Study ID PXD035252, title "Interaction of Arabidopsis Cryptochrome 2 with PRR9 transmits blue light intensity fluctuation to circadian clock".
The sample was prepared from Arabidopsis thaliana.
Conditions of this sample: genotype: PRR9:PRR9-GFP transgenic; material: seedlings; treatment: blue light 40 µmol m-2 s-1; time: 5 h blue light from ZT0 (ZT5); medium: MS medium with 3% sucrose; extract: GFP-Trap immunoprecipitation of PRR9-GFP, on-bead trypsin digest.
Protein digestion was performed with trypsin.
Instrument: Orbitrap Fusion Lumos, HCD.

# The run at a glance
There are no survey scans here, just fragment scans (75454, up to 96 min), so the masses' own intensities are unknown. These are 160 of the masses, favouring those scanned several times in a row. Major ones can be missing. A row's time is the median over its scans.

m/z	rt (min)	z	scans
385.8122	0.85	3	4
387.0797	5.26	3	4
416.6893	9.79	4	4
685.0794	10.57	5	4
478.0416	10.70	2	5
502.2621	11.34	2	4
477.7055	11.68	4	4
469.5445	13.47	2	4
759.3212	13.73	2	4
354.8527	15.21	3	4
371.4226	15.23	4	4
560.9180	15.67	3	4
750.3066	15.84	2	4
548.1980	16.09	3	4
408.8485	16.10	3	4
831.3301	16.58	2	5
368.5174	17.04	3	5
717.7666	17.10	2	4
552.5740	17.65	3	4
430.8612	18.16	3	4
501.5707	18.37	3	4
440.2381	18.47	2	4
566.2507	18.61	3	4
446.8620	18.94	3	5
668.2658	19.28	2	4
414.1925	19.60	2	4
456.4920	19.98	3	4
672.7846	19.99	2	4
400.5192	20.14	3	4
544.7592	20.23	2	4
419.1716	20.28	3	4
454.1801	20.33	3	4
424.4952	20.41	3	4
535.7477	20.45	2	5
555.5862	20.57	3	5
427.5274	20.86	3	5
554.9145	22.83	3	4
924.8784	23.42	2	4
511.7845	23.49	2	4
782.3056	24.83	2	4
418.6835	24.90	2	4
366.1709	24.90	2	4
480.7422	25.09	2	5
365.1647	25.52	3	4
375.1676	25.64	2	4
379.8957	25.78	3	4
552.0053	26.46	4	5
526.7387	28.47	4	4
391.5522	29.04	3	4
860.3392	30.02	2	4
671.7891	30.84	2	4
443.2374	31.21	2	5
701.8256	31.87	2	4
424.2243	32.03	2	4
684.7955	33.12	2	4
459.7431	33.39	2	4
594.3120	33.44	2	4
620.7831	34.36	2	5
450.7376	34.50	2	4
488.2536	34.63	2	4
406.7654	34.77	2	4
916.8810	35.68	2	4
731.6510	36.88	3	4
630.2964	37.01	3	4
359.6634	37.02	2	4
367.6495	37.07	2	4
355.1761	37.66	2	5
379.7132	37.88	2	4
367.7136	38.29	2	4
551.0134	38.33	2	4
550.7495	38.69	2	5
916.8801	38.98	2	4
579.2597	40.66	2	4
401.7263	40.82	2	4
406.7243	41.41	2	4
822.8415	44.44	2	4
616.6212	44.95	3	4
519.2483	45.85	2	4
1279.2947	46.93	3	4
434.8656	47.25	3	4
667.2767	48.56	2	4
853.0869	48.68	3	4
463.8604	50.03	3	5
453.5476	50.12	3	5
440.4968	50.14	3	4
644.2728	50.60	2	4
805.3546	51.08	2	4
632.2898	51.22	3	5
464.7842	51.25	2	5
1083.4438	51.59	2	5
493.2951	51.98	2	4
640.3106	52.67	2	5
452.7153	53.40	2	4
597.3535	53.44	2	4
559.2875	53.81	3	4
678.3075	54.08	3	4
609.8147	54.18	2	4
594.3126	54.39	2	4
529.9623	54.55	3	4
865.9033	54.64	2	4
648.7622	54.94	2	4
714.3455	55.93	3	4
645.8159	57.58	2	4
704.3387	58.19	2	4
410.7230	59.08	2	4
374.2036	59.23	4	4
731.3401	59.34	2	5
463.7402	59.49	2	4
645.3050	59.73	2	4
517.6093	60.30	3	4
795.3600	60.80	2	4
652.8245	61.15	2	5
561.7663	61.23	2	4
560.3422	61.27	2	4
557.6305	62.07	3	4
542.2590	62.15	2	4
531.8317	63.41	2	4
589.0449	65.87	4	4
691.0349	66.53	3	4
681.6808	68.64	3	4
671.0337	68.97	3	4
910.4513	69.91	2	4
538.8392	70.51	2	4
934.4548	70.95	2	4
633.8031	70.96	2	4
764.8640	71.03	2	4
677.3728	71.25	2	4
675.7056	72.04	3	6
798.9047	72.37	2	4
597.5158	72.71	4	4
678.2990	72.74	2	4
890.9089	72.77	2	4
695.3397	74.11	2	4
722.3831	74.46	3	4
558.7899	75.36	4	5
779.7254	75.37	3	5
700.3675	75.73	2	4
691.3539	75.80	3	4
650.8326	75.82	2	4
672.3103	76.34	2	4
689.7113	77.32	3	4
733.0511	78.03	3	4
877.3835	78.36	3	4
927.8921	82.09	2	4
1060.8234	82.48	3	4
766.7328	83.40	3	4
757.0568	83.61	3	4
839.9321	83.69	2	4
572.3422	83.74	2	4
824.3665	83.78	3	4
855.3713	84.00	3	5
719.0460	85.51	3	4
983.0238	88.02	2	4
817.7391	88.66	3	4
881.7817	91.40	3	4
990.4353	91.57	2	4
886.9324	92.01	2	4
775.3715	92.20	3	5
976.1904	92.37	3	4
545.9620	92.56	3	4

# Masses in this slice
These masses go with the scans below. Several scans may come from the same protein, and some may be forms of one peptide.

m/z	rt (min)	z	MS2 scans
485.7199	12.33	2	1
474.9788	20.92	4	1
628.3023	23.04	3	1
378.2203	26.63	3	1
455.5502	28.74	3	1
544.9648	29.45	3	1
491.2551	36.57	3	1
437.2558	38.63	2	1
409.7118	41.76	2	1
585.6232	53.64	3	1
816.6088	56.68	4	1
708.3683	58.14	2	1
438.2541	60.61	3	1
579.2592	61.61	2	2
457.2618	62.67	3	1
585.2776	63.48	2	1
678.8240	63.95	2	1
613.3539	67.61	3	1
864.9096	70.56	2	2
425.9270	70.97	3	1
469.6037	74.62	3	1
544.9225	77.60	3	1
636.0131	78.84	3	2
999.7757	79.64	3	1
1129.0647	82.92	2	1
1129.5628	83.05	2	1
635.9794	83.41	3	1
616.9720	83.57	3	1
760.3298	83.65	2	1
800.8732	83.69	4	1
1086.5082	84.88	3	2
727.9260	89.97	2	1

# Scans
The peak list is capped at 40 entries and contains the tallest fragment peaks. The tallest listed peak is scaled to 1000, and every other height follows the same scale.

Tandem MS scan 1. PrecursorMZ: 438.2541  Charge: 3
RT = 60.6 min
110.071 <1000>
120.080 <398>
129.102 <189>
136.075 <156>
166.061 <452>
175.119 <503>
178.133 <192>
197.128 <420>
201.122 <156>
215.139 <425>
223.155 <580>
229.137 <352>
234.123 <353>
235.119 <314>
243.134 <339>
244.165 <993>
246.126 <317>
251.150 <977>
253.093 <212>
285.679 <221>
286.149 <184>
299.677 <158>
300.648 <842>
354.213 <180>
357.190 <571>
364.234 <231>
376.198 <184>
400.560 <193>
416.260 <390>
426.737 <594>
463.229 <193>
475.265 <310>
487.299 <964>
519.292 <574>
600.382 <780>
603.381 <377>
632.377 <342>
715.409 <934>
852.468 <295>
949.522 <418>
First choice: LHLPHDLALQR, probability 99%
Protein: F16F4.11 protein (At1g21200, Q9LMN5)
Annotated peaks: 175.12 = y1 | 416.26 = y3 | 487.30 = y4 | 600.38 = y5 | 715.41 = y6 | 852.47 = y7 | 426.74 = y7 2+ | 949.52 = y8 | 475.27 = y8 2+ | 400.56 = y10 3+ | 251.15 = b2 | 364.23 = b3 | 299.68 = b5 2+ | 357.19 = b6 2+ | 286.15 = y2-NH3 | 223.16 = a2 | 235.12 = internal-PH | 253.09 = internal-HD | 463.23 = internal-LPHD | 110.07 = immonium H

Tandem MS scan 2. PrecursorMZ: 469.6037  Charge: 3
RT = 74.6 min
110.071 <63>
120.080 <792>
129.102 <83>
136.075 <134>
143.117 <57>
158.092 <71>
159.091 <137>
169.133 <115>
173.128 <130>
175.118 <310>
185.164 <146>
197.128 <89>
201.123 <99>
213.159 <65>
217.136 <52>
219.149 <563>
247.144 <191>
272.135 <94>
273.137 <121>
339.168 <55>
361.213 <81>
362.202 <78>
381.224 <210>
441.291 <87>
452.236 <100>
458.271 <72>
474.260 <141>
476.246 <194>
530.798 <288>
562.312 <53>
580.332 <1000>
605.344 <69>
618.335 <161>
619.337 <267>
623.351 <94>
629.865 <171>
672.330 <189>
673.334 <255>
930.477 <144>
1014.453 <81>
First choice: FVVIADRFPVSR via the M+1 peak, probability 99%
Protein: SWR1-complex protein 4 (SWC4, Q8VZL6)
Annotated peaks: 175.12 = y1 | 458.27 = y4 | 605.34 = y5 | 381.22 = y6 2+ | 474.26 = y8 2+ | 530.80 = y9 2+ | 580.33 = y10 2+ | 629.87 = y11 2+ | 247.14 = b2 | 158.09 = y1-NH3 | 930.48 = y8-NH3 | 219.15 = a2 | 169.13 = internal-PV-CO | 185.16 = internal-VI-CO | 197.13 = internal-PV | 213.16 = internal-VI | 272.14 = internal-DR | 120.08 = immonium F

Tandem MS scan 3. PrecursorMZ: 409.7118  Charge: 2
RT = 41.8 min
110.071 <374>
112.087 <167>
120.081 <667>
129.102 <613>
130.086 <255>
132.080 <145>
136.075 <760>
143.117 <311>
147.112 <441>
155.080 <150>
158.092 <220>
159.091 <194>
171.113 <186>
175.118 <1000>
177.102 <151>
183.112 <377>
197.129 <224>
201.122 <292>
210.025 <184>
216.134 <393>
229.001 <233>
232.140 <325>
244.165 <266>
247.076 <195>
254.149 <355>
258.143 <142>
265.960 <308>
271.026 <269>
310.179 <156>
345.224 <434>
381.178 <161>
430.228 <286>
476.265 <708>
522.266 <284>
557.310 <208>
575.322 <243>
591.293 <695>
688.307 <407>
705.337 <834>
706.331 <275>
First choice: LNDMLGR, probability 99%
Protein: F16F4.11 protein (At1g21200, Q9LMN5)
Annotated peaks: 175.12 = y1 | 232.14 = y2 | 345.22 = y3 | 476.27 = y4 | 591.29 = y5 | 705.34 = y6 | 158.09 = y1-NH3 | 688.31 = y6-NH3 | 112.09 = immonium R-NH3

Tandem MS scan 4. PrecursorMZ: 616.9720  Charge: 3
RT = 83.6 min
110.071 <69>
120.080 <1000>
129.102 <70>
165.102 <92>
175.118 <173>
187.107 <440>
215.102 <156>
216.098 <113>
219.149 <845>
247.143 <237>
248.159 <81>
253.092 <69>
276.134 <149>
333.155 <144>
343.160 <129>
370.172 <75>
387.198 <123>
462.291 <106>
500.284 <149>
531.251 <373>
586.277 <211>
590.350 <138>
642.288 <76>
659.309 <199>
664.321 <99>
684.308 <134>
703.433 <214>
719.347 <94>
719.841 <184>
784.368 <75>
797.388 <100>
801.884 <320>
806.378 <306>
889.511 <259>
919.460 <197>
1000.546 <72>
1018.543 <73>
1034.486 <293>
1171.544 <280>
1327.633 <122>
First choice: FVFQGVHDIFQGSPDR, probability 99%
Protein: CobW C-terminal domain-containing protein (At1g80480, A0A654ESB2)
Annotated peaks: 175.12 = y1 | 387.20 = y3 | 531.25 = y5 | 659.31 = y6 | 806.38 = y7 | 919.46 = y8 | 1034.49 = y9 | 1171.54 = y10 | 586.28 = y10 2+ | 1327.63 = y12 | 664.32 = y12 2+ | 801.88 = y14 2+ | 247.14 = b2 | 370.17 = y3-NH3 | 642.29 = y6-NH3 | 719.35 = y13-H2O 2+ | 719.84 = y13-NH3 2+ | 219.15 = a2 | 253.09 = internal-HD | 276.13 = internal-FQ | 333.16 = internal-FQG | 110.07 = immonium H | 120.08 = immonium F
Apparently also in the isolation window: DVQWLQTITK [z=2] - 215.10 = b2 | 248.16 = y2 | 343.16 = b3 | 462.29 = y4 | 590.35 = y5 | 703.43 = y6 | 889.51 = y7

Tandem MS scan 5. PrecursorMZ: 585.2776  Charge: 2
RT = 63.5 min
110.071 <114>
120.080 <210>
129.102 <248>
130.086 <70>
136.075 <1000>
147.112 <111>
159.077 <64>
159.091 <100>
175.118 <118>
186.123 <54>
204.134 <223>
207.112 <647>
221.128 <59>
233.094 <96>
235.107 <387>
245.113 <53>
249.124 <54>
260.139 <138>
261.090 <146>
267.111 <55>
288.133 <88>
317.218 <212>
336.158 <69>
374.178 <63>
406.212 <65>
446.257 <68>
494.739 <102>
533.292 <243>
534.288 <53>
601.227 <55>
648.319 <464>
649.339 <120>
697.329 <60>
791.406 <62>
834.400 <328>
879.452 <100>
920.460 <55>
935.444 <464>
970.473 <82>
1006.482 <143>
First choice: YATWDSELGK, probability 99%
Protein: Xylose isomerase (XYLA, Q9FKK7)
Annotated peaks: 147.11 = y1 | 204.13 = y2 | 317.22 = y3 | 446.26 = y4 | 533.29 = y5 | 648.32 = y6 | 834.40 = y7 | 935.44 = y8 | 1006.48 = y9 | 235.11 = b2 | 336.16 = b3 | 129.10 = y1-H2O | 130.09 = y1-NH3 | 186.12 = y2-H2O | 494.74 = y9-H2O 2+ | 207.11 = a2 | 260.14 = internal-TW-CO | 288.13 = internal-TW | 136.08 = immonium Y | 159.09 = immonium W

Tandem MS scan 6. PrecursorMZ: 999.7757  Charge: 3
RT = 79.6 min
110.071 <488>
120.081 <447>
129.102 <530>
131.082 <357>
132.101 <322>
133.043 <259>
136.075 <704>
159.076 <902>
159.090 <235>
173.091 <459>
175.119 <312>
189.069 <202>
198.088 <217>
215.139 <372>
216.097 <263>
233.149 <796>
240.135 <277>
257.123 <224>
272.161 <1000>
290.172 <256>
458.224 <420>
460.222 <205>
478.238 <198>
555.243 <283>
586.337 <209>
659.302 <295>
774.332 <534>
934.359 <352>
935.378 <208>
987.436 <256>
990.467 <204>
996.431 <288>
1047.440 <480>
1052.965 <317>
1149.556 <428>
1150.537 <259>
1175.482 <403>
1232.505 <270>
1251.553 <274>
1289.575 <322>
First choice: KEAENSDC[+57.0215]LQGFQVC[+57.0215]HSLGGGTGSGMGTL, probability 90%
Protein: Tubulin beta-4 chain (TUBB4, P24636)
Annotated peaks: 132.10 = y1 | 233.15 = y2 | 290.17 = y3 | 478.24 = y5 | 458.22 = b4 | 659.30 = b6 | 774.33 = b7 | 934.36 = b8 | 1047.44 = b9 | 1175.48 = b10 | 1232.51 = b11 | 215.14 = y2-H2O | 272.16 = y3-H2O | 460.22 = y5-H2O | 240.14 = b2-H2O | 555.24 = b5-NH3 | 1251.55 = b24-H2O 2+ | 131.08 = internal-GT-CO | 159.08 = internal-GT | 189.07 = internal-GM | 198.09 = internal-GGT-H2O | 216.10 = internal-GGT | 110.07 = immonium H | 120.08 = immonium F | 133.04 = immonium C(cam)

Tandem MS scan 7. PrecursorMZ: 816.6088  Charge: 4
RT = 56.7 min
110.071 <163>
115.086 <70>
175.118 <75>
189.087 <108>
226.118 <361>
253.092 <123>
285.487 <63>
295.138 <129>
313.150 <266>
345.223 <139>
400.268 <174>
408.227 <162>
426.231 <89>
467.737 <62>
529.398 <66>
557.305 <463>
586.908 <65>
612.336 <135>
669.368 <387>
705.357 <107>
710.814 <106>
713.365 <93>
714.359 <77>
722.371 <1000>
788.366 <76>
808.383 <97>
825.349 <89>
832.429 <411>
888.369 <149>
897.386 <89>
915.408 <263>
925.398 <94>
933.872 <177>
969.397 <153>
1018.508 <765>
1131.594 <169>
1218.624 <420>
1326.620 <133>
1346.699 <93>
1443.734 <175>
First choice: HDGTSSSFRPSFNNDGC[+57.0215]APTNVENDPDAVR, probability 90%
Protein: hypothetical protein (AT9943_LOCUS19050, A0A7G2F7D7)
Annotated peaks: 175.12 = y1 | 345.22 = y3 | 557.31 = y5 | 915.41 = y8 | 1326.62 = y12 | 253.09 = b2 | 710.81 = b13 2+ | 825.35 = b15 2+ | 933.87 = b17 2+ | 969.40 = b18 2+ | 295.14 = internal-PTN-H2O | 313.15 = internal-PTN | 110.07 = immonium H

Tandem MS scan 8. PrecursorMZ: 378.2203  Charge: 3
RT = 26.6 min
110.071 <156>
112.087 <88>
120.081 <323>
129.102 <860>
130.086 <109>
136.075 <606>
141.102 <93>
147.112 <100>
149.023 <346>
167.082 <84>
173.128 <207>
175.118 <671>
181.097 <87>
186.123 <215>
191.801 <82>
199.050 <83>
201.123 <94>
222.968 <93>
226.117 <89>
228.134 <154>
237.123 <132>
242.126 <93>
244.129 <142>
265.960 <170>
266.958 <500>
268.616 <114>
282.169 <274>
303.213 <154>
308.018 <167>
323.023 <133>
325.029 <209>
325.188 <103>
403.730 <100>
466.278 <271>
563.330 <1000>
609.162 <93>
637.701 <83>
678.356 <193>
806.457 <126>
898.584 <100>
First choice: INVKDPYKR, probability 99%
Protein: Protein CHAPERONE-LIKE PROTEIN OF POR1, chloroplastic (C24_LOCUS15357, A0A5S9XJR6)
Annotated peaks: 175.12 = y1 | 303.21 = y2 | 466.28 = y3 | 563.33 = y4 | 282.17 = y4 2+ | 678.36 = y5 | 806.46 = y6 | 403.73 = y6 2+ | 228.13 = b2 | 325.19 = b6-H2O 2+ | 244.13 = internal-KD | 112.09 = immonium R-NH3 | 136.08 = immonium Y

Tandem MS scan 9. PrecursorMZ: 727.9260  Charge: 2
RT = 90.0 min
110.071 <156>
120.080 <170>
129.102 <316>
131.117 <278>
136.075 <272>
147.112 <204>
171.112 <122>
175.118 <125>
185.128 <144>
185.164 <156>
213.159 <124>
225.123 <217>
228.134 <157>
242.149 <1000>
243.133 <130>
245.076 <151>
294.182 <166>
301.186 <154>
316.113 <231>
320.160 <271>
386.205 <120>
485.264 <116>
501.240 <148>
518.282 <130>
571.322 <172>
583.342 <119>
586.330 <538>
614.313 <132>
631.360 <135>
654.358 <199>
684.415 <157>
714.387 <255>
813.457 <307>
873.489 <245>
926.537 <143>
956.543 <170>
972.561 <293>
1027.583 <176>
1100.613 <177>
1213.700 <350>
First choice: LQIQVELLELEK, probability 99%
Protein: F16F4.11 protein (At1g21200, Q9LMN5)
Annotated peaks: 147.11 = y1 | 518.28 = y4 | 631.36 = y5 | 873.49 = y7 | 972.56 = y8 | 1100.61 = y9 | 1213.70 = y10 | 242.15 = b2 | 129.10 = y1-H2O | 225.12 = b2-NH3

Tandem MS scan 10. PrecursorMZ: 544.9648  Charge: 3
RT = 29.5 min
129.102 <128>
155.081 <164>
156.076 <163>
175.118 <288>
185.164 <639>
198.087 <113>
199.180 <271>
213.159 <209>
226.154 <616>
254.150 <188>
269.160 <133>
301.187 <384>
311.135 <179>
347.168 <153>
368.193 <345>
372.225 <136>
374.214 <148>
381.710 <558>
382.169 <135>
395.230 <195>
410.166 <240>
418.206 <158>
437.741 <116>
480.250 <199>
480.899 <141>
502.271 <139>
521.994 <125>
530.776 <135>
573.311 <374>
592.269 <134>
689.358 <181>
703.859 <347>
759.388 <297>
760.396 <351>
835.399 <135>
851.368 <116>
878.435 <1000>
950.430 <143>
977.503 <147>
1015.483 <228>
First choice: ILDASLNKDADKTTK, probability 60%
Protein: Annexin D4 (ANN4, Q9ZVJ6), if the peptide is right
Annotated peaks: 703.86 = y13 2+ | 760.40 = y14 2+ | 129.10 = y1-H2O | 395.23 = b4-H2O | 199.18 = a2
Apparently also in the isolation window: EAQWAQAQR [z=2] - 175.12 = y1 | 374.21 = y3 | 502.27 = y4 | 573.31 = y5 | 759.39 = y6

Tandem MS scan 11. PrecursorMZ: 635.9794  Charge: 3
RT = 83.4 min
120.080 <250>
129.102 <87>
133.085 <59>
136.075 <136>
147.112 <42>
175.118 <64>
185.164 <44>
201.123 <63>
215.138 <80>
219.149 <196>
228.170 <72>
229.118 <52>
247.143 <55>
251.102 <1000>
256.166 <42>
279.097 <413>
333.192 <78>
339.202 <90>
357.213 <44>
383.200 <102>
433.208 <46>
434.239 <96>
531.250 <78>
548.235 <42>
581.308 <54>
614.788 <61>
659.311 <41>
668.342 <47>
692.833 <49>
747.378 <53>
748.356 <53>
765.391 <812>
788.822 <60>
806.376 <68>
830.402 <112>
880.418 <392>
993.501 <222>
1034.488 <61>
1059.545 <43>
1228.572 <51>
Relative to scan 4, the neutral mass is about 57.02 Da heavier. Recurring here: scan 4's b2, y1, y5, y6, y7 and y9. Shifted by that mass, divided by the ion's charge: scan 4's y10 to 1228.57, y10 2+ to 614.79, y12 2+ to 692.83, y14 2+ to 830.40.
First choice: FVFQGVH[+57.0215]DIFQGSPDR, probability 90%
Protein: CobW C-terminal domain-containing protein (At1g80480, A0A654ESB2)
Annotated peaks: 175.12 = y1 | 531.25 = y5 | 659.31 = y6 | 806.38 = y7 | 1034.49 = y9 | 1228.57 = y10 | 614.79 = y10 2+ | 692.83 = y12 2+ | 830.40 = y14 2+ | 247.14 = b2 | 748.36 = y13-NH3 2+ | 219.15 = a2 | 120.08 = immonium F

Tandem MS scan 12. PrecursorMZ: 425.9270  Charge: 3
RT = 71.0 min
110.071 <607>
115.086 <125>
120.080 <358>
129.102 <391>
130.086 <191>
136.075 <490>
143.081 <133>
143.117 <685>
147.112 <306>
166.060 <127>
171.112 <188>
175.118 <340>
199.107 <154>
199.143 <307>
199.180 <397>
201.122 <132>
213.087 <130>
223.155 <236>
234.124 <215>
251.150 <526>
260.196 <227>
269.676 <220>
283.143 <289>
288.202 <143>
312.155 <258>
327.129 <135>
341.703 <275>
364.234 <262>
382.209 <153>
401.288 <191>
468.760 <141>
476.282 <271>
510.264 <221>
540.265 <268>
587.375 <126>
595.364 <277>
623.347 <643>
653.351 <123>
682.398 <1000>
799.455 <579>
First choice: LLLHPDVVEIK, probability 99%
Protein: Mitogen-activated protein kinase 15 (MPK15, Q9C9U4)
Annotated peaks: 147.11 = y1 | 260.20 = y2 | 587.38 = y5 | 799.46 = y7 | 468.76 = y8 2+ | 129.10 = y1-H2O | 130.09 = y1-NH3 | 199.18 = a2 | 312.16 = internal-PDV | 364.23 = internal-LLH | 540.27 = internal-PDVVE | 653.35 = internal-PDVVEI | 110.07 = immonium H

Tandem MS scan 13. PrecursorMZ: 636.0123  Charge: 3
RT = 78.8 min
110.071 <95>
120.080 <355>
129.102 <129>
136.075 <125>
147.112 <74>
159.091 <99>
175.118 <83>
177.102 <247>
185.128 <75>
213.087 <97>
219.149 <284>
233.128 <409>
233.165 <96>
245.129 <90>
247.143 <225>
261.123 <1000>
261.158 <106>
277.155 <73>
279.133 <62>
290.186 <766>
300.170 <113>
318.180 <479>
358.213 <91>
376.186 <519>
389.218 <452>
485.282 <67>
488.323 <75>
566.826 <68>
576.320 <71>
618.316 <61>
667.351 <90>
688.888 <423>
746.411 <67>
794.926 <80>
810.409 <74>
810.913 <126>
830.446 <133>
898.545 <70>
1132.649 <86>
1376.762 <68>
First choice: VFAPDPFSFGAERPIKK, probability 90%
Protein: SWR1-complex protein 4 (SWC4, Q8VZL6)
Annotated peaks: 147.11 = y1 | 898.55 = y8 | 1132.65 = y10 | 566.83 = y10 2+ | 1376.76 = y12 | 688.89 = y12 2+ | 794.93 = y14 2+ | 830.45 = y15 2+ | 247.14 = b2 | 318.18 = b3 | 129.10 = y1-H2O | 300.17 = b3-H2O | 219.15 = a2 | 290.19 = a3 | 213.09 = internal-PD | 245.13 = internal-PF | 120.08 = immonium F

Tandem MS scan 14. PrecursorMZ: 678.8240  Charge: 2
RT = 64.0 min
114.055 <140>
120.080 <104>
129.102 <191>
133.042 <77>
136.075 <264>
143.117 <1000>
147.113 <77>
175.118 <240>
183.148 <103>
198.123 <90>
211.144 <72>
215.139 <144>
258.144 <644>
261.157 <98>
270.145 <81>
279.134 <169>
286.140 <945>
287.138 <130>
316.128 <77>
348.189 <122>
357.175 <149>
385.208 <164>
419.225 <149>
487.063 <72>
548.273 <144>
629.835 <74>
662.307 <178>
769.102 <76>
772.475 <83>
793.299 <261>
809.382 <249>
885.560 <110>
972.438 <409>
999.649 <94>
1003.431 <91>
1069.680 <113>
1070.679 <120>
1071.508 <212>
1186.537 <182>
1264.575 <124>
First choice: [+57.0215]-IDVYFNEASGGK, probability 85%
Protein: Tubulin beta-4 chain (TUBB4, P24636)
Annotated peaks: 147.11 = y1 | 261.16 = y3 | 348.19 = y4 | 419.23 = y5 | 662.31 = y7 | 972.44 = y9 | 1071.51 = y10 | 1186.54 = y11 | 286.14 = b2 | 385.21 = b3 | 548.27 = b4 | 809.38 = b6 | 129.10 = y1-H2O | 143.12 = a1 | 258.14 = a2 | 120.08 = immonium F | 136.08 = immonium Y

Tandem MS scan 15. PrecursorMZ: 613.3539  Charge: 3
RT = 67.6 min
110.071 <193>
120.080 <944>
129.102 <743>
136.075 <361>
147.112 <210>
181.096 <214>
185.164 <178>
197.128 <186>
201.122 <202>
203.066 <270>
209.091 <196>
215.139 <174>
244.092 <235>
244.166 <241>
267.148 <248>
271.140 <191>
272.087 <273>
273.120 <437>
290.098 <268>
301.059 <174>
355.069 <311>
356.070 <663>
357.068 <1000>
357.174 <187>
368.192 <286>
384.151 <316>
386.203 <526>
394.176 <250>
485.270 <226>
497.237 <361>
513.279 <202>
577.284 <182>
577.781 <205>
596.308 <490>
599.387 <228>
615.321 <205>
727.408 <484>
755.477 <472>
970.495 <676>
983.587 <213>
First choice: RVEQTLQDLGVNLKPK, probability 99%
Protein: SWR1-complex protein 4 (SWC4, Q8VZL6)
Annotated peaks: 147.11 = y1 | 244.17 = y2 | 599.39 = y5 | 755.48 = y7 | 983.59 = y9 | 513.28 = b4 | 727.41 = b6 | 970.50 = b8 | 129.10 = y1-H2O | 120.08 = b2-NH3 2+ | 368.19 = b3-NH3 | 271.14 = internal-GVN | 357.17 = internal-VEQ

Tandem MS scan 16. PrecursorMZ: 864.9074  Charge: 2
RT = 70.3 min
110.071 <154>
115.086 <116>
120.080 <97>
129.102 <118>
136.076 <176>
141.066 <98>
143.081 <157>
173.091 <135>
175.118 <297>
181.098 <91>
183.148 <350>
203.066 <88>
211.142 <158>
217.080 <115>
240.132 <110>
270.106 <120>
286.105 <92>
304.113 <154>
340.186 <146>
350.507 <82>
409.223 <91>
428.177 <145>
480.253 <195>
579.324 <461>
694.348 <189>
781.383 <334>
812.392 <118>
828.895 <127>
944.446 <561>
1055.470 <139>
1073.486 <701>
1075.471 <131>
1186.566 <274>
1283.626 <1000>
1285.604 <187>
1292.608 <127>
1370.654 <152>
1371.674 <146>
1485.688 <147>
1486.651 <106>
First choice: AATDSPIEYSDVAAYR, probability 99%
Protein: Protein PIR (PIR, Q5S2C3)
Annotated peaks: 175.12 = y1 | 409.22 = y3 | 480.25 = y4 | 579.32 = y5 | 694.35 = y6 | 781.38 = y7 | 944.45 = y8 | 1073.49 = y9 | 1186.57 = y10 | 1283.63 = y11 | 1370.65 = y12 | 1485.69 = y13 | 143.08 = b2 | 1055.47 = y9-H2O | 428.18 = b5-H2O | 115.09 = a2 | 173.09 = internal-AT | 183.15 = internal-PI-CO | 203.07 = internal-DS | 211.14 = internal-PI | 217.08 = internal-TD | 286.11 = internal-TDS-H2O | 304.11 = internal-TDS | 340.19 = internal-PIE | 136.08 = immonium Y

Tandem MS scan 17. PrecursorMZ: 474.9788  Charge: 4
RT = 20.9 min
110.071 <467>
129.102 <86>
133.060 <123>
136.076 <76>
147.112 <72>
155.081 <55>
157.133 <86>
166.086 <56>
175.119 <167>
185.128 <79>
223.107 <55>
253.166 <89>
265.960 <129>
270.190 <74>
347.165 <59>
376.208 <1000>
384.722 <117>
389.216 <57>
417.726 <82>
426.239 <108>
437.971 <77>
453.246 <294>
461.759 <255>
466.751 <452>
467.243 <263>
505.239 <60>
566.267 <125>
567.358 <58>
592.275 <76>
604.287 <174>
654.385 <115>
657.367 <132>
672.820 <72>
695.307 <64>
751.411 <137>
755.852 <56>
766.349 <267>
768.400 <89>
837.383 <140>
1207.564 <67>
First choice: IRPSLSHEDGDHPSHVN, probability 90%
Protein: F16F4.11 protein (At1g21200, Q9LMN5)
Annotated peaks: 133.06 = y1 | 270.19 = b2 | 567.36 = b5 | 654.39 = b6 | 1207.56 = b11 | 604.29 = b11 2+ | 672.82 = b12 2+ | 253.17 = b2-NH3 | 175.12 = b3-H2O 2+ | 755.85 = b14-H2O 2+ | 110.07 = immonium H

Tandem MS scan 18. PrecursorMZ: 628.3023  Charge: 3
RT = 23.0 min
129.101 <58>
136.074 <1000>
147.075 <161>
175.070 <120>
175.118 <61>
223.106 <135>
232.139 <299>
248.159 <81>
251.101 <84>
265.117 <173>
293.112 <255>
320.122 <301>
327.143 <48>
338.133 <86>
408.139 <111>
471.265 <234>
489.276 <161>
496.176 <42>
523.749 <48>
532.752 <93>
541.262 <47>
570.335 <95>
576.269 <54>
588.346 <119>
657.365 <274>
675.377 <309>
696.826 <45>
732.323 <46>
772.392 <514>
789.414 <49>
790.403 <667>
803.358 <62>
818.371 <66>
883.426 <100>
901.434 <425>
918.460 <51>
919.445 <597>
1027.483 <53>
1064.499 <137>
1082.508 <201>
First choice: RLPDNTESNLHDQDTK, probability 60%
Protein: hypothetical protein (AT9943_LOCUS19050, A0A7G2F7D7), if the peptide is right
Annotated peaks: 248.16 = y2 | 576.27 = y15 3+ | 1027.48 = b9 | 696.83 = b12 2+ | 818.37 = b14 2+ | 129.10 = y1-H2O | 175.12 = b3-H2O 2+

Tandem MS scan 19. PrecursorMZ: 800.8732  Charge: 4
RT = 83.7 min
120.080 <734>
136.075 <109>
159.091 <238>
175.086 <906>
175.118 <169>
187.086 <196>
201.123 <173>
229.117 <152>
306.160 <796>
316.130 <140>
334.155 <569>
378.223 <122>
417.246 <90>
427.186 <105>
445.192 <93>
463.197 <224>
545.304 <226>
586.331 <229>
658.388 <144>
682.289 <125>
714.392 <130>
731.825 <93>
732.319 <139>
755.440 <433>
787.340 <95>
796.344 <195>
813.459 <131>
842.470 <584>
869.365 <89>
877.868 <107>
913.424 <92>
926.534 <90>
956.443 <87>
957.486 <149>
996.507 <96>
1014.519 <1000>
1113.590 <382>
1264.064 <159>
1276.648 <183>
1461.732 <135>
First choice: FWEVIC[+57.0215]DEHGIDHTGQYVGDSPLQLER, probability 99%
Protein: Tubulin beta-4 chain (TUBB4, P24636)
Annotated peaks: 175.12 = y1 | 417.25 = y3 | 545.30 = y4 | 658.39 = y5 | 755.44 = y6 | 378.22 = y6 2+ | 842.47 = y7 | 1014.52 = y9 | 1113.59 = y10 | 1276.65 = y11 | 1461.73 = y13 | 913.42 = y24 3+ | 956.44 = y25 3+ | 334.16 = b2 | 463.20 = b3 | 996.51 = y9-H2O | 306.16 = a2 | 201.12 = internal-EV-CO | 229.12 = internal-EV | 316.13 = internal-WE | 120.08 = immonium F | 136.08 = immonium Y | 159.09 = immonium W

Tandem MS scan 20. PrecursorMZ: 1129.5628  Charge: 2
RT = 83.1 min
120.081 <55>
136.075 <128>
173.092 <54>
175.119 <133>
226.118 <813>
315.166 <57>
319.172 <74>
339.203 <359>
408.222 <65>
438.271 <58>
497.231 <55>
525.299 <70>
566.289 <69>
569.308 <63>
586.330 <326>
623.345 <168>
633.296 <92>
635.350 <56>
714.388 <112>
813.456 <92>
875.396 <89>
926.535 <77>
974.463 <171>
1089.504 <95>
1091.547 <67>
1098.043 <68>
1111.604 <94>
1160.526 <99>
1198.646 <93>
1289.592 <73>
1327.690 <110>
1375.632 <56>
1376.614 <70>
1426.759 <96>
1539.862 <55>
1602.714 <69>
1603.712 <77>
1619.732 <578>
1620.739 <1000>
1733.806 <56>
First choice: VSLPQIPFSQADVNQGGAESGR via the M+1 peak, probability 60%; VSLPQIPFSQ[+0.9840]ADVNQGGAESGR, probability 25%
Protein: F16F4.11 protein (At1g21200, Q9LMN5)
Annotated peaks, assuming the first: 175.12 = y1 | 319.17 = y3 | 633.30 = y7 | 875.40 = y9 | 974.46 = y10 | 1089.50 = y11 | 1160.53 = y12 | 1375.63 = y14 | 1619.73 = y16 | 525.30 = b5 | 1602.71 = y16-NH3 | 339.20 = internal-LPQ | 120.08 = immonium F | 1603.71 = y16-NH3 13C | 1620.74 = y16 13C

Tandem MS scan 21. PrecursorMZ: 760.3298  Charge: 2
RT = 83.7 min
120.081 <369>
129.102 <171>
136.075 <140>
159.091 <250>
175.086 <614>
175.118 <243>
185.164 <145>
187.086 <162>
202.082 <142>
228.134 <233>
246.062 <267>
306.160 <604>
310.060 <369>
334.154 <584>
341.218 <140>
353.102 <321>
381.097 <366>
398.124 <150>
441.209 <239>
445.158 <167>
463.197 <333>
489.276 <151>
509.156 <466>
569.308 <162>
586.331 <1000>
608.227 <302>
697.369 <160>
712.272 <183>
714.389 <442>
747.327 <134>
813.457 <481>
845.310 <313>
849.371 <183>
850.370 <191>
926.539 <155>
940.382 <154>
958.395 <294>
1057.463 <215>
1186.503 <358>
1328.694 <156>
First choice: FWEVIC[+57.0215]DEHGID, probability 90%
Protein: Tubulin beta-4 chain (TUBB4, P24636) (or a close relative)
Annotated peaks: 441.21 = y4 | 845.31 = y7 | 958.40 = y8 | 1057.46 = y9 | 1186.50 = y10 | 334.15 = b2 | 463.20 = b3 | 940.38 = y8-H2O | 306.16 = a2 | 120.08 = immonium F | 159.09 = immonium W

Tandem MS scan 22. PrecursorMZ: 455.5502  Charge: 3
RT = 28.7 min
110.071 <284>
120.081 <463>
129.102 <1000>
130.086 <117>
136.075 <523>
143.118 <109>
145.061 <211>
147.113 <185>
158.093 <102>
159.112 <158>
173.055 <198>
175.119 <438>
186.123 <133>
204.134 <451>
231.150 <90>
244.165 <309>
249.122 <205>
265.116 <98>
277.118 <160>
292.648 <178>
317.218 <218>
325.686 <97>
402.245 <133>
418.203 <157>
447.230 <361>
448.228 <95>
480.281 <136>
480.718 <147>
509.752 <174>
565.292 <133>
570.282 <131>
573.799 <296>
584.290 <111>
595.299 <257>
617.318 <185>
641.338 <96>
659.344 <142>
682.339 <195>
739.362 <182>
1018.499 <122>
First choice: KFEFDNHGNTR, probability 90%
Protein: hypothetical protein (AT9943_LOCUS19050, A0A7G2F7D7)
Annotated peaks: 175.12 = y1 | 447.23 = y4 | 584.29 = y5 | 292.65 = y5 2+ | 480.72 = y8 2+ | 158.09 = y1-NH3 | 110.07 = immonium H | 120.08 = immonium F
Apparently also in the isolation window: DGGSDYLGK [z=2] - 147.11 = y1 | 173.06 = b2 | 204.13 = y2 | 317.22 = y3 | 480.28 = y4 | 682.34 = y6 | 739.36 = y7

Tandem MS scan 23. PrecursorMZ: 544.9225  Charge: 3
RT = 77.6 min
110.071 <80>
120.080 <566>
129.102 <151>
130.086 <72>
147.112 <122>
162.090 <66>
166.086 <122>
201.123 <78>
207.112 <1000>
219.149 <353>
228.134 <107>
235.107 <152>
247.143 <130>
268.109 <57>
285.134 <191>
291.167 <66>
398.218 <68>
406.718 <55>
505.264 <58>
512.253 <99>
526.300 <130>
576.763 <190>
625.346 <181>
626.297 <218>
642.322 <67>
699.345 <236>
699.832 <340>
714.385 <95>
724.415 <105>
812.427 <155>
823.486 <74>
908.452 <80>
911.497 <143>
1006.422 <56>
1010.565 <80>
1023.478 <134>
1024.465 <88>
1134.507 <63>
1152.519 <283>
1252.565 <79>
First choice: SFFVEDEERAFEK, probability 99%
Protein: Annexin D4 (ANN4, Q9ZVJ6)
Annotated peaks: 147.11 = y1 | 908.45 = y7 | 1023.48 = y8 | 1152.52 = y9 | 576.76 = y9 2+ | 626.30 = y10 2+ | 699.83 = y11 2+ | 235.11 = b2 | 129.10 = y1-H2O | 130.09 = y1-NH3 | 1134.51 = y9-H2O | 207.11 = a2 | 219.15 = internal-FV-CO | 247.14 = internal-FV | 120.08 = immonium F

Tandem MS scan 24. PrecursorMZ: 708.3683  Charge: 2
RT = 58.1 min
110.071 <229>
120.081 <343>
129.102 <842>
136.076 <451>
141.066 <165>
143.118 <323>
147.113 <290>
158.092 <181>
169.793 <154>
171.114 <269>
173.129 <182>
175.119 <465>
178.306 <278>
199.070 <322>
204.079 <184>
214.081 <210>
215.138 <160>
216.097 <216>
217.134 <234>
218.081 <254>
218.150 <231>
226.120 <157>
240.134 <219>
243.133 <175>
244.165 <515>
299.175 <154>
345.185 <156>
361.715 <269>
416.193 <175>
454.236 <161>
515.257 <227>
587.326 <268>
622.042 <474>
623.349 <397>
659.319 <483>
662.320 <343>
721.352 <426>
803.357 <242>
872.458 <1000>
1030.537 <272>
First choice: AVSQSAPLFPENR, probability 99%
Protein: Uncharacterized protein At2g33490 (At2g33490, O22799)
Annotated peaks: 175.12 = y1 | 515.26 = y4 | 662.32 = y5 | 872.46 = y7 | 1030.54 = y9 | 171.11 = b2 | 158.09 = y1-NH3 | 240.13 = b3-H2O | 143.12 = a2 | 120.08 = immonium F

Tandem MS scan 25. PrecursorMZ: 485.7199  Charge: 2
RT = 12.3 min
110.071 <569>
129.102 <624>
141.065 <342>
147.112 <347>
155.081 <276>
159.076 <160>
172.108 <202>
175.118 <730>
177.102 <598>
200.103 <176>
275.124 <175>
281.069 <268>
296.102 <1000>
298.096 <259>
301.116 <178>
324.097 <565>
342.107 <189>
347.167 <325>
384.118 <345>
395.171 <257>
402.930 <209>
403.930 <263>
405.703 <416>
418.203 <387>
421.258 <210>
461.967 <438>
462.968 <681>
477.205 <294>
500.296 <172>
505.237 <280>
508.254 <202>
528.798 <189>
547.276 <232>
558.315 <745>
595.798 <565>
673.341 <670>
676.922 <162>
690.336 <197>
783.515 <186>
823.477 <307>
First choice: C[+57.0215]HDHFVR, probability 98%
Protein: Annexin D4 (ANN4, Q9ZVJ6)
Annotated peaks: 175.12 = y1 | 421.26 = y3 | 558.32 = y4 | 673.34 = y5 | 405.70 = y6 2+ | 298.10 = b2 | 477.21 = p-NH3 2+ | 110.07 = immonium H

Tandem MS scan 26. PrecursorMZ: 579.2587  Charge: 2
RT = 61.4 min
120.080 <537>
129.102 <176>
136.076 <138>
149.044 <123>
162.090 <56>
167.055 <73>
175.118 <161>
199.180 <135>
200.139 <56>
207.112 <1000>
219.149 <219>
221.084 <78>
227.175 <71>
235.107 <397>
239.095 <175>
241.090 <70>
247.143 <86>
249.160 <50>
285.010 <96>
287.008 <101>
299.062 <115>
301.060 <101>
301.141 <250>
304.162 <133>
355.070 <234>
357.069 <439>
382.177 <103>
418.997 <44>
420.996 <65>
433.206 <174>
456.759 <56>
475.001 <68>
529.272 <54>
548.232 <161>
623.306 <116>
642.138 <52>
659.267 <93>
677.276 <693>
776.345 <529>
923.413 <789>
Against scan 23, the neutral mass is about 475.24 Da lighter. Shared peaks include scan 23's b2. Moved by the same mass: scan 23's y7 to 433.21 (y3 here), y8 to 548.23 (y4 here), y9 to 677.28 (y5 here).
First choice: SFFVEDEER, probability 99%
Protein: Annexin D4 (ANN4, Q9ZVJ6)
Annotated peaks: 175.12 = y1 | 304.16 = y2 | 433.21 = y3 | 548.23 = y4 | 677.28 = y5 | 776.35 = y6 | 923.41 = y7 | 235.11 = b2 | 382.18 = b3 | 659.27 = y5-H2O | 207.11 = a2 | 219.15 = internal-FV-CO | 247.14 = internal-FV | 120.08 = immonium F

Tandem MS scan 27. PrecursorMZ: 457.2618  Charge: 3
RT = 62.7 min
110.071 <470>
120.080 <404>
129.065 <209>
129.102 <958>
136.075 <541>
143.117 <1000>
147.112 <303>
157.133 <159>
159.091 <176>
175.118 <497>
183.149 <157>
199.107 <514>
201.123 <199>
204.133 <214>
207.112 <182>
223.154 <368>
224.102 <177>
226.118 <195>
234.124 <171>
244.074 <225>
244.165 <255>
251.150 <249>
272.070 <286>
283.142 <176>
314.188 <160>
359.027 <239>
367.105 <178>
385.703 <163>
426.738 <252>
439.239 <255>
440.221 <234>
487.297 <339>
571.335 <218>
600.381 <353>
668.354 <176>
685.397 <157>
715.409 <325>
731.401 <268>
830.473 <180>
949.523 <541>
First choice: no reliable match

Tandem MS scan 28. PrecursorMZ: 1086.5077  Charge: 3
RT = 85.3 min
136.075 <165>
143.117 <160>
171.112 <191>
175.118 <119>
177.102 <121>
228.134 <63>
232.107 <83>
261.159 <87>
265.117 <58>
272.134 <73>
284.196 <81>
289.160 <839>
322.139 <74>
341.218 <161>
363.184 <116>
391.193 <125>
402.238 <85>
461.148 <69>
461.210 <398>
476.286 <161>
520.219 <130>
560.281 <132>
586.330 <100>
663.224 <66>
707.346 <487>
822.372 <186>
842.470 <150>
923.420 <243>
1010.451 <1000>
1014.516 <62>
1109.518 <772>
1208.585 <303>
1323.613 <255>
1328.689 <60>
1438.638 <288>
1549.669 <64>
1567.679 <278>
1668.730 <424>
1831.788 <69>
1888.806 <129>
First choice: [+57.0215]-FWEVIC[+57.0215]DEHGIDHTGQYVGDSPLQLER, probability 30%; FWE[+57.0215]VIC[+57.0215]DEHGIDHTGQYVGDSPLQLER, probability 5%
Protein: Tubulin beta-4 chain (TUBB4, P24636), if the peptide is right
Annotated peaks, assuming the first: 175.12 = y1 | 842.47 = y7 | 1014.52 = y9 | 520.22 = b3 | 177.10 = a1 | 363.18 = a2 | 136.08 = immonium Y

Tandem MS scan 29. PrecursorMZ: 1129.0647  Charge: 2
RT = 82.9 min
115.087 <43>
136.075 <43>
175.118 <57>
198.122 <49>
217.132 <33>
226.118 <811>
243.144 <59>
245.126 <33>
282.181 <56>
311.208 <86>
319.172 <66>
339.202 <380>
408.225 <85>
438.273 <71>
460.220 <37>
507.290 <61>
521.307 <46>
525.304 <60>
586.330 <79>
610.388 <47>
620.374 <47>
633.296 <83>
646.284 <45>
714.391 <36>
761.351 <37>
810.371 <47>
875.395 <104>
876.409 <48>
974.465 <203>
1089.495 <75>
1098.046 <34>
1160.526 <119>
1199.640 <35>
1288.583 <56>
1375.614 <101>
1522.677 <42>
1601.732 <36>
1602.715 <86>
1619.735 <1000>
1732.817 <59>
First choice: VSLPQIPFSQADVNQGGAESGR, probability 99%
Protein: F16F4.11 protein (At1g21200, Q9LMN5)
Annotated peaks: 175.12 = y1 | 319.17 = y3 | 633.30 = y7 | 761.35 = y8 | 875.40 = y9 | 974.47 = y10 | 1089.50 = y11 | 1160.53 = y12 | 1288.58 = y13 | 1375.61 = y14 | 1522.68 = y15 | 1619.74 = y16 | 810.37 = y16 2+ | 1732.82 = y17 | 525.30 = b5 | 1601.73 = y16-H2O | 1602.72 = y16-NH3 | 282.18 = b3-H2O | 507.29 = b5-H2O | 620.37 = b6-H2O | 198.12 = internal-PQ-CO | 217.13 = internal-PF-CO | 226.12 = internal-PQ | 245.13 = internal-PF | 339.20 = internal-LPQ | 460.22 = internal-PFSQ | 646.28 = internal-PFSQAD

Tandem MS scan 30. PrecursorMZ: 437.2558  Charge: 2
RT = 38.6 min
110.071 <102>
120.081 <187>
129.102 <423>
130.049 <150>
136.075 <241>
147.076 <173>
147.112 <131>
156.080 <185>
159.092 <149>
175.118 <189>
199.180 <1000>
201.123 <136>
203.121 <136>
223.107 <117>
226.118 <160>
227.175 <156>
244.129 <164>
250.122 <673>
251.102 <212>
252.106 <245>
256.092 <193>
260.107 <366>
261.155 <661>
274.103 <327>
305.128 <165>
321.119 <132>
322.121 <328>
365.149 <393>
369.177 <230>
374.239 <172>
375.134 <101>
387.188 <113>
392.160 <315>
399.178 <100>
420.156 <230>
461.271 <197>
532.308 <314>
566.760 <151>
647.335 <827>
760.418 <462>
First choice: ILDASLNK, probability 99%
Protein: Annexin D4 (ANN4, Q9ZVJ6)
Annotated peaks: 147.11 = y1 | 261.16 = y2 | 374.24 = y3 | 461.27 = y4 | 532.31 = y5 | 647.34 = y6 | 760.42 = y7 | 227.18 = b2 | 129.10 = y1-H2O | 244.13 = y2-NH3 | 199.18 = a2 | 256.09 = internal-DAS-H2O | 274.10 = internal-DAS | 387.19 = internal-LDAS

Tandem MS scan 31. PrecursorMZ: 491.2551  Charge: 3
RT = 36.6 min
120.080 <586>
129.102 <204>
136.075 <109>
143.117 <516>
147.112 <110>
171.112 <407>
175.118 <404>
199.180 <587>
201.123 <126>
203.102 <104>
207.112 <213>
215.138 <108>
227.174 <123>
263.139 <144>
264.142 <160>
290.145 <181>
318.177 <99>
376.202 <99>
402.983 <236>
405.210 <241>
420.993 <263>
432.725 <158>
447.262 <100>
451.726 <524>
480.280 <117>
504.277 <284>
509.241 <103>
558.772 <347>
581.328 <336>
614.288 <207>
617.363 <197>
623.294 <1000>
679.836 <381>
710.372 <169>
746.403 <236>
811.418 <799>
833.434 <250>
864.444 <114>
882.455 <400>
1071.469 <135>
First choice: IIEVDNNVREDR, probability 99%
Protein: Translocon Sec61/SecY plug domain-containing protein (AN1_LOCUS2975, A0A654EF34)
Annotated peaks: 175.12 = y1 | 290.15 = y2 | 451.73 = y7 2+ | 509.24 = y8 2+ | 558.77 = y9 2+ | 623.29 = y10 2+ | 679.84 = y11 2+ | 227.17 = b2 | 614.29 = y10-H2O 2+ | 199.18 = a2
Apparently also in the isolation window: FSEIVSGGGK [z=2] - 147.11 = y1 | 318.18 = y4 | 405.21 = y5 | 504.28 = y6 | 617.36 = y7 | 746.40 = y8 | 833.43 = y9

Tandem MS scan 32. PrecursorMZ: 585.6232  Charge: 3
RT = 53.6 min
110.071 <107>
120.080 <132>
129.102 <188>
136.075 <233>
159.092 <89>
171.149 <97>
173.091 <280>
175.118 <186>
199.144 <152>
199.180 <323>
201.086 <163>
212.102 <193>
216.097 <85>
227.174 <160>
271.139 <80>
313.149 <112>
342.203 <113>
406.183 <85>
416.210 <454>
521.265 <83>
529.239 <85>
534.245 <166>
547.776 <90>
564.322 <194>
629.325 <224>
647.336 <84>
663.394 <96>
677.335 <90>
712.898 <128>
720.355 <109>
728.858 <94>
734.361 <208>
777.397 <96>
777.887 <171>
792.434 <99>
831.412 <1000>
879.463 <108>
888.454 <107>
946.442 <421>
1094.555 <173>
First choice: AEPNTFSQSEVFNRK via the M+1 peak, probability 99%
Protein: hypothetical protein (AT9943_LOCUS19050, A0A7G2F7D7)
Annotated peaks: 564.32 = y4 | 663.39 = y5 | 792.43 = y6 | 879.46 = y7 | 1094.56 = y9 | 547.78 = y9 2+ | 728.86 = y12 2+ | 777.40 = y13 2+ | 201.09 = b2 | 129.10 = y1-H2O | 720.36 = y12-NH3 2+ | 173.09 = a2 | 313.15 = internal-PNT | 120.08 = immonium F

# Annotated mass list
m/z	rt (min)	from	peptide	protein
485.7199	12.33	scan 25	C[+57.0215]HDHFVR	ANN4
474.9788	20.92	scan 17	IRPSLSHEDGDHPSHVN	F16F4.11 protein (Q9LMN5)
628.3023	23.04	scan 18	RLPDNTESNLHDQDTK (uncertain)	hypothetical protein (A0A7G2F7D7), if the peptide is right
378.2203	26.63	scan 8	INVKDPYKR	Protein CHAPERONE-LIKE PROTEIN OF POR1, chloroplastic (A0A5S9XJR6)
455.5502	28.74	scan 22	KFEFDNHGNTR	hypothetical protein (A0A7G2F7D7)
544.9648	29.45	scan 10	ILDASLNKDADKTTK (uncertain)	ANN4, if the peptide is right
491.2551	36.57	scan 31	IIEVDNNVREDR	Translocon Sec61/SecY plug domain-containing protein (A0A654EF34)
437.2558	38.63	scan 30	ILDASLNK	ANN4
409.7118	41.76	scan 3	LNDMLGR	F16F4.11 protein (Q9LMN5)
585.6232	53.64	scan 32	AEPNTFSQSEVFNRK via the M+1 peak	hypothetical protein (A0A7G2F7D7)
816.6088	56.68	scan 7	HDGTSSSFRPSFNNDGC[+57.0215]APTNVENDPDAVR	hypothetical protein (A0A7G2F7D7)
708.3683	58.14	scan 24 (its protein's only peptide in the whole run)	AVSQSAPLFPENR	At2g33490 (rests on one peptide)
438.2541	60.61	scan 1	LHLPHDLALQR	F16F4.11 protein (Q9LMN5)
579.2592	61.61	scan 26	SFFVEDEER	ANN4
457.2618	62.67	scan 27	unassigned	-
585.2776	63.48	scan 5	YATWDSELGK	XYLA
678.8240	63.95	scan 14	[+57.0215]-IDVYFNEASGGK	TUBB4
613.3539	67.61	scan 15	RVEQTLQDLGVNLKPK	SWC4
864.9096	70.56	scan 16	AATDSPIEYSDVAAYR	PIR
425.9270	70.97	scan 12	LLLHPDVVEIK	MPK15
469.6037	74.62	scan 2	FVVIADRFPVSR via the M+1 peak	SWC4
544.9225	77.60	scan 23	SFFVEDEERAFEK	ANN4
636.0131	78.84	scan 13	VFAPDPFSFGAERPIKK	SWC4
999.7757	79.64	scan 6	KEAENSDC[+57.0215]LQGFQVC[+57.0215]HSLGGGTGSGMGTL	TUBB4
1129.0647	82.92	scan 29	VSLPQIPFSQADVNQGGAESGR	F16F4.11 protein (Q9LMN5)
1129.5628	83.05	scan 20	VSLPQIPFSQADVNQGGAESGR via the M+1 peak (uncertain)	F16F4.11 protein (Q9LMN5)
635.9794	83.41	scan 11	FVFQGVH[+57.0215]DIFQGSPDR	CobW C-terminal domain-containing protein (A0A654ESB2)
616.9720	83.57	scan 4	FVFQGVHDIFQGSPDR	CobW C-terminal domain-containing protein (A0A654ESB2)
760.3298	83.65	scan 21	FWEVIC[+57.0215]DEHGID	TUBB4 (or a close relative)
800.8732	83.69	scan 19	FWEVIC[+57.0215]DEHGIDHTGQYVGDSPLQLER	TUBB4
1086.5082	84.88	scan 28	[+57.0215]-FWEVIC[+57.0215]DEHGIDHTGQYVGDSPLQLER (only a guess)	TUBB4, if the peptide is right
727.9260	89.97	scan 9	LQIQVELLELEK	F16F4.11 protein (Q9LMN5)

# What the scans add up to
- Scans 1, 3, 9, 17, 20 and 29: 5 peptides of F16F4.11 protein (At1g21200, Q9LMN5). These scans cover residues 190-196, 246-256, 321-337, 344-365 and 386-397 of its 443 residues.
- Scans 2, 13 and 15: 3 peptides of SWR1-complex protein 4 (SWC4, Q8VZL6). These scans cover residues 149-160, 328-343 and 396-412 of its 441 residues.
- Scans 6, 14, 19 and 21: 4 peptides of Tubulin beta-4 chain (TUBB4, P24636). These scans cover residues 20-58 and 122-150 of its 444 residues. 1 of the peptides could also come from a close relative. Scan 28 may belong here too.
- Scans 7, 22 and 32: 3 peptides of hypothetical protein (AT9943_LOCUS19050, A0A7G2F7D7). These scans cover residues 407-421, 813-823 and 1081-1110 of its 1323 residues. Scan 18 may belong here too.
- Scans 23, 25, 26 and 30: 4 peptides of Annexin D4 (ANN4, Q9ZVJ6). These scans cover residues 48-67 and 249-256 of its 319 residues. Scan 10 may belong here too.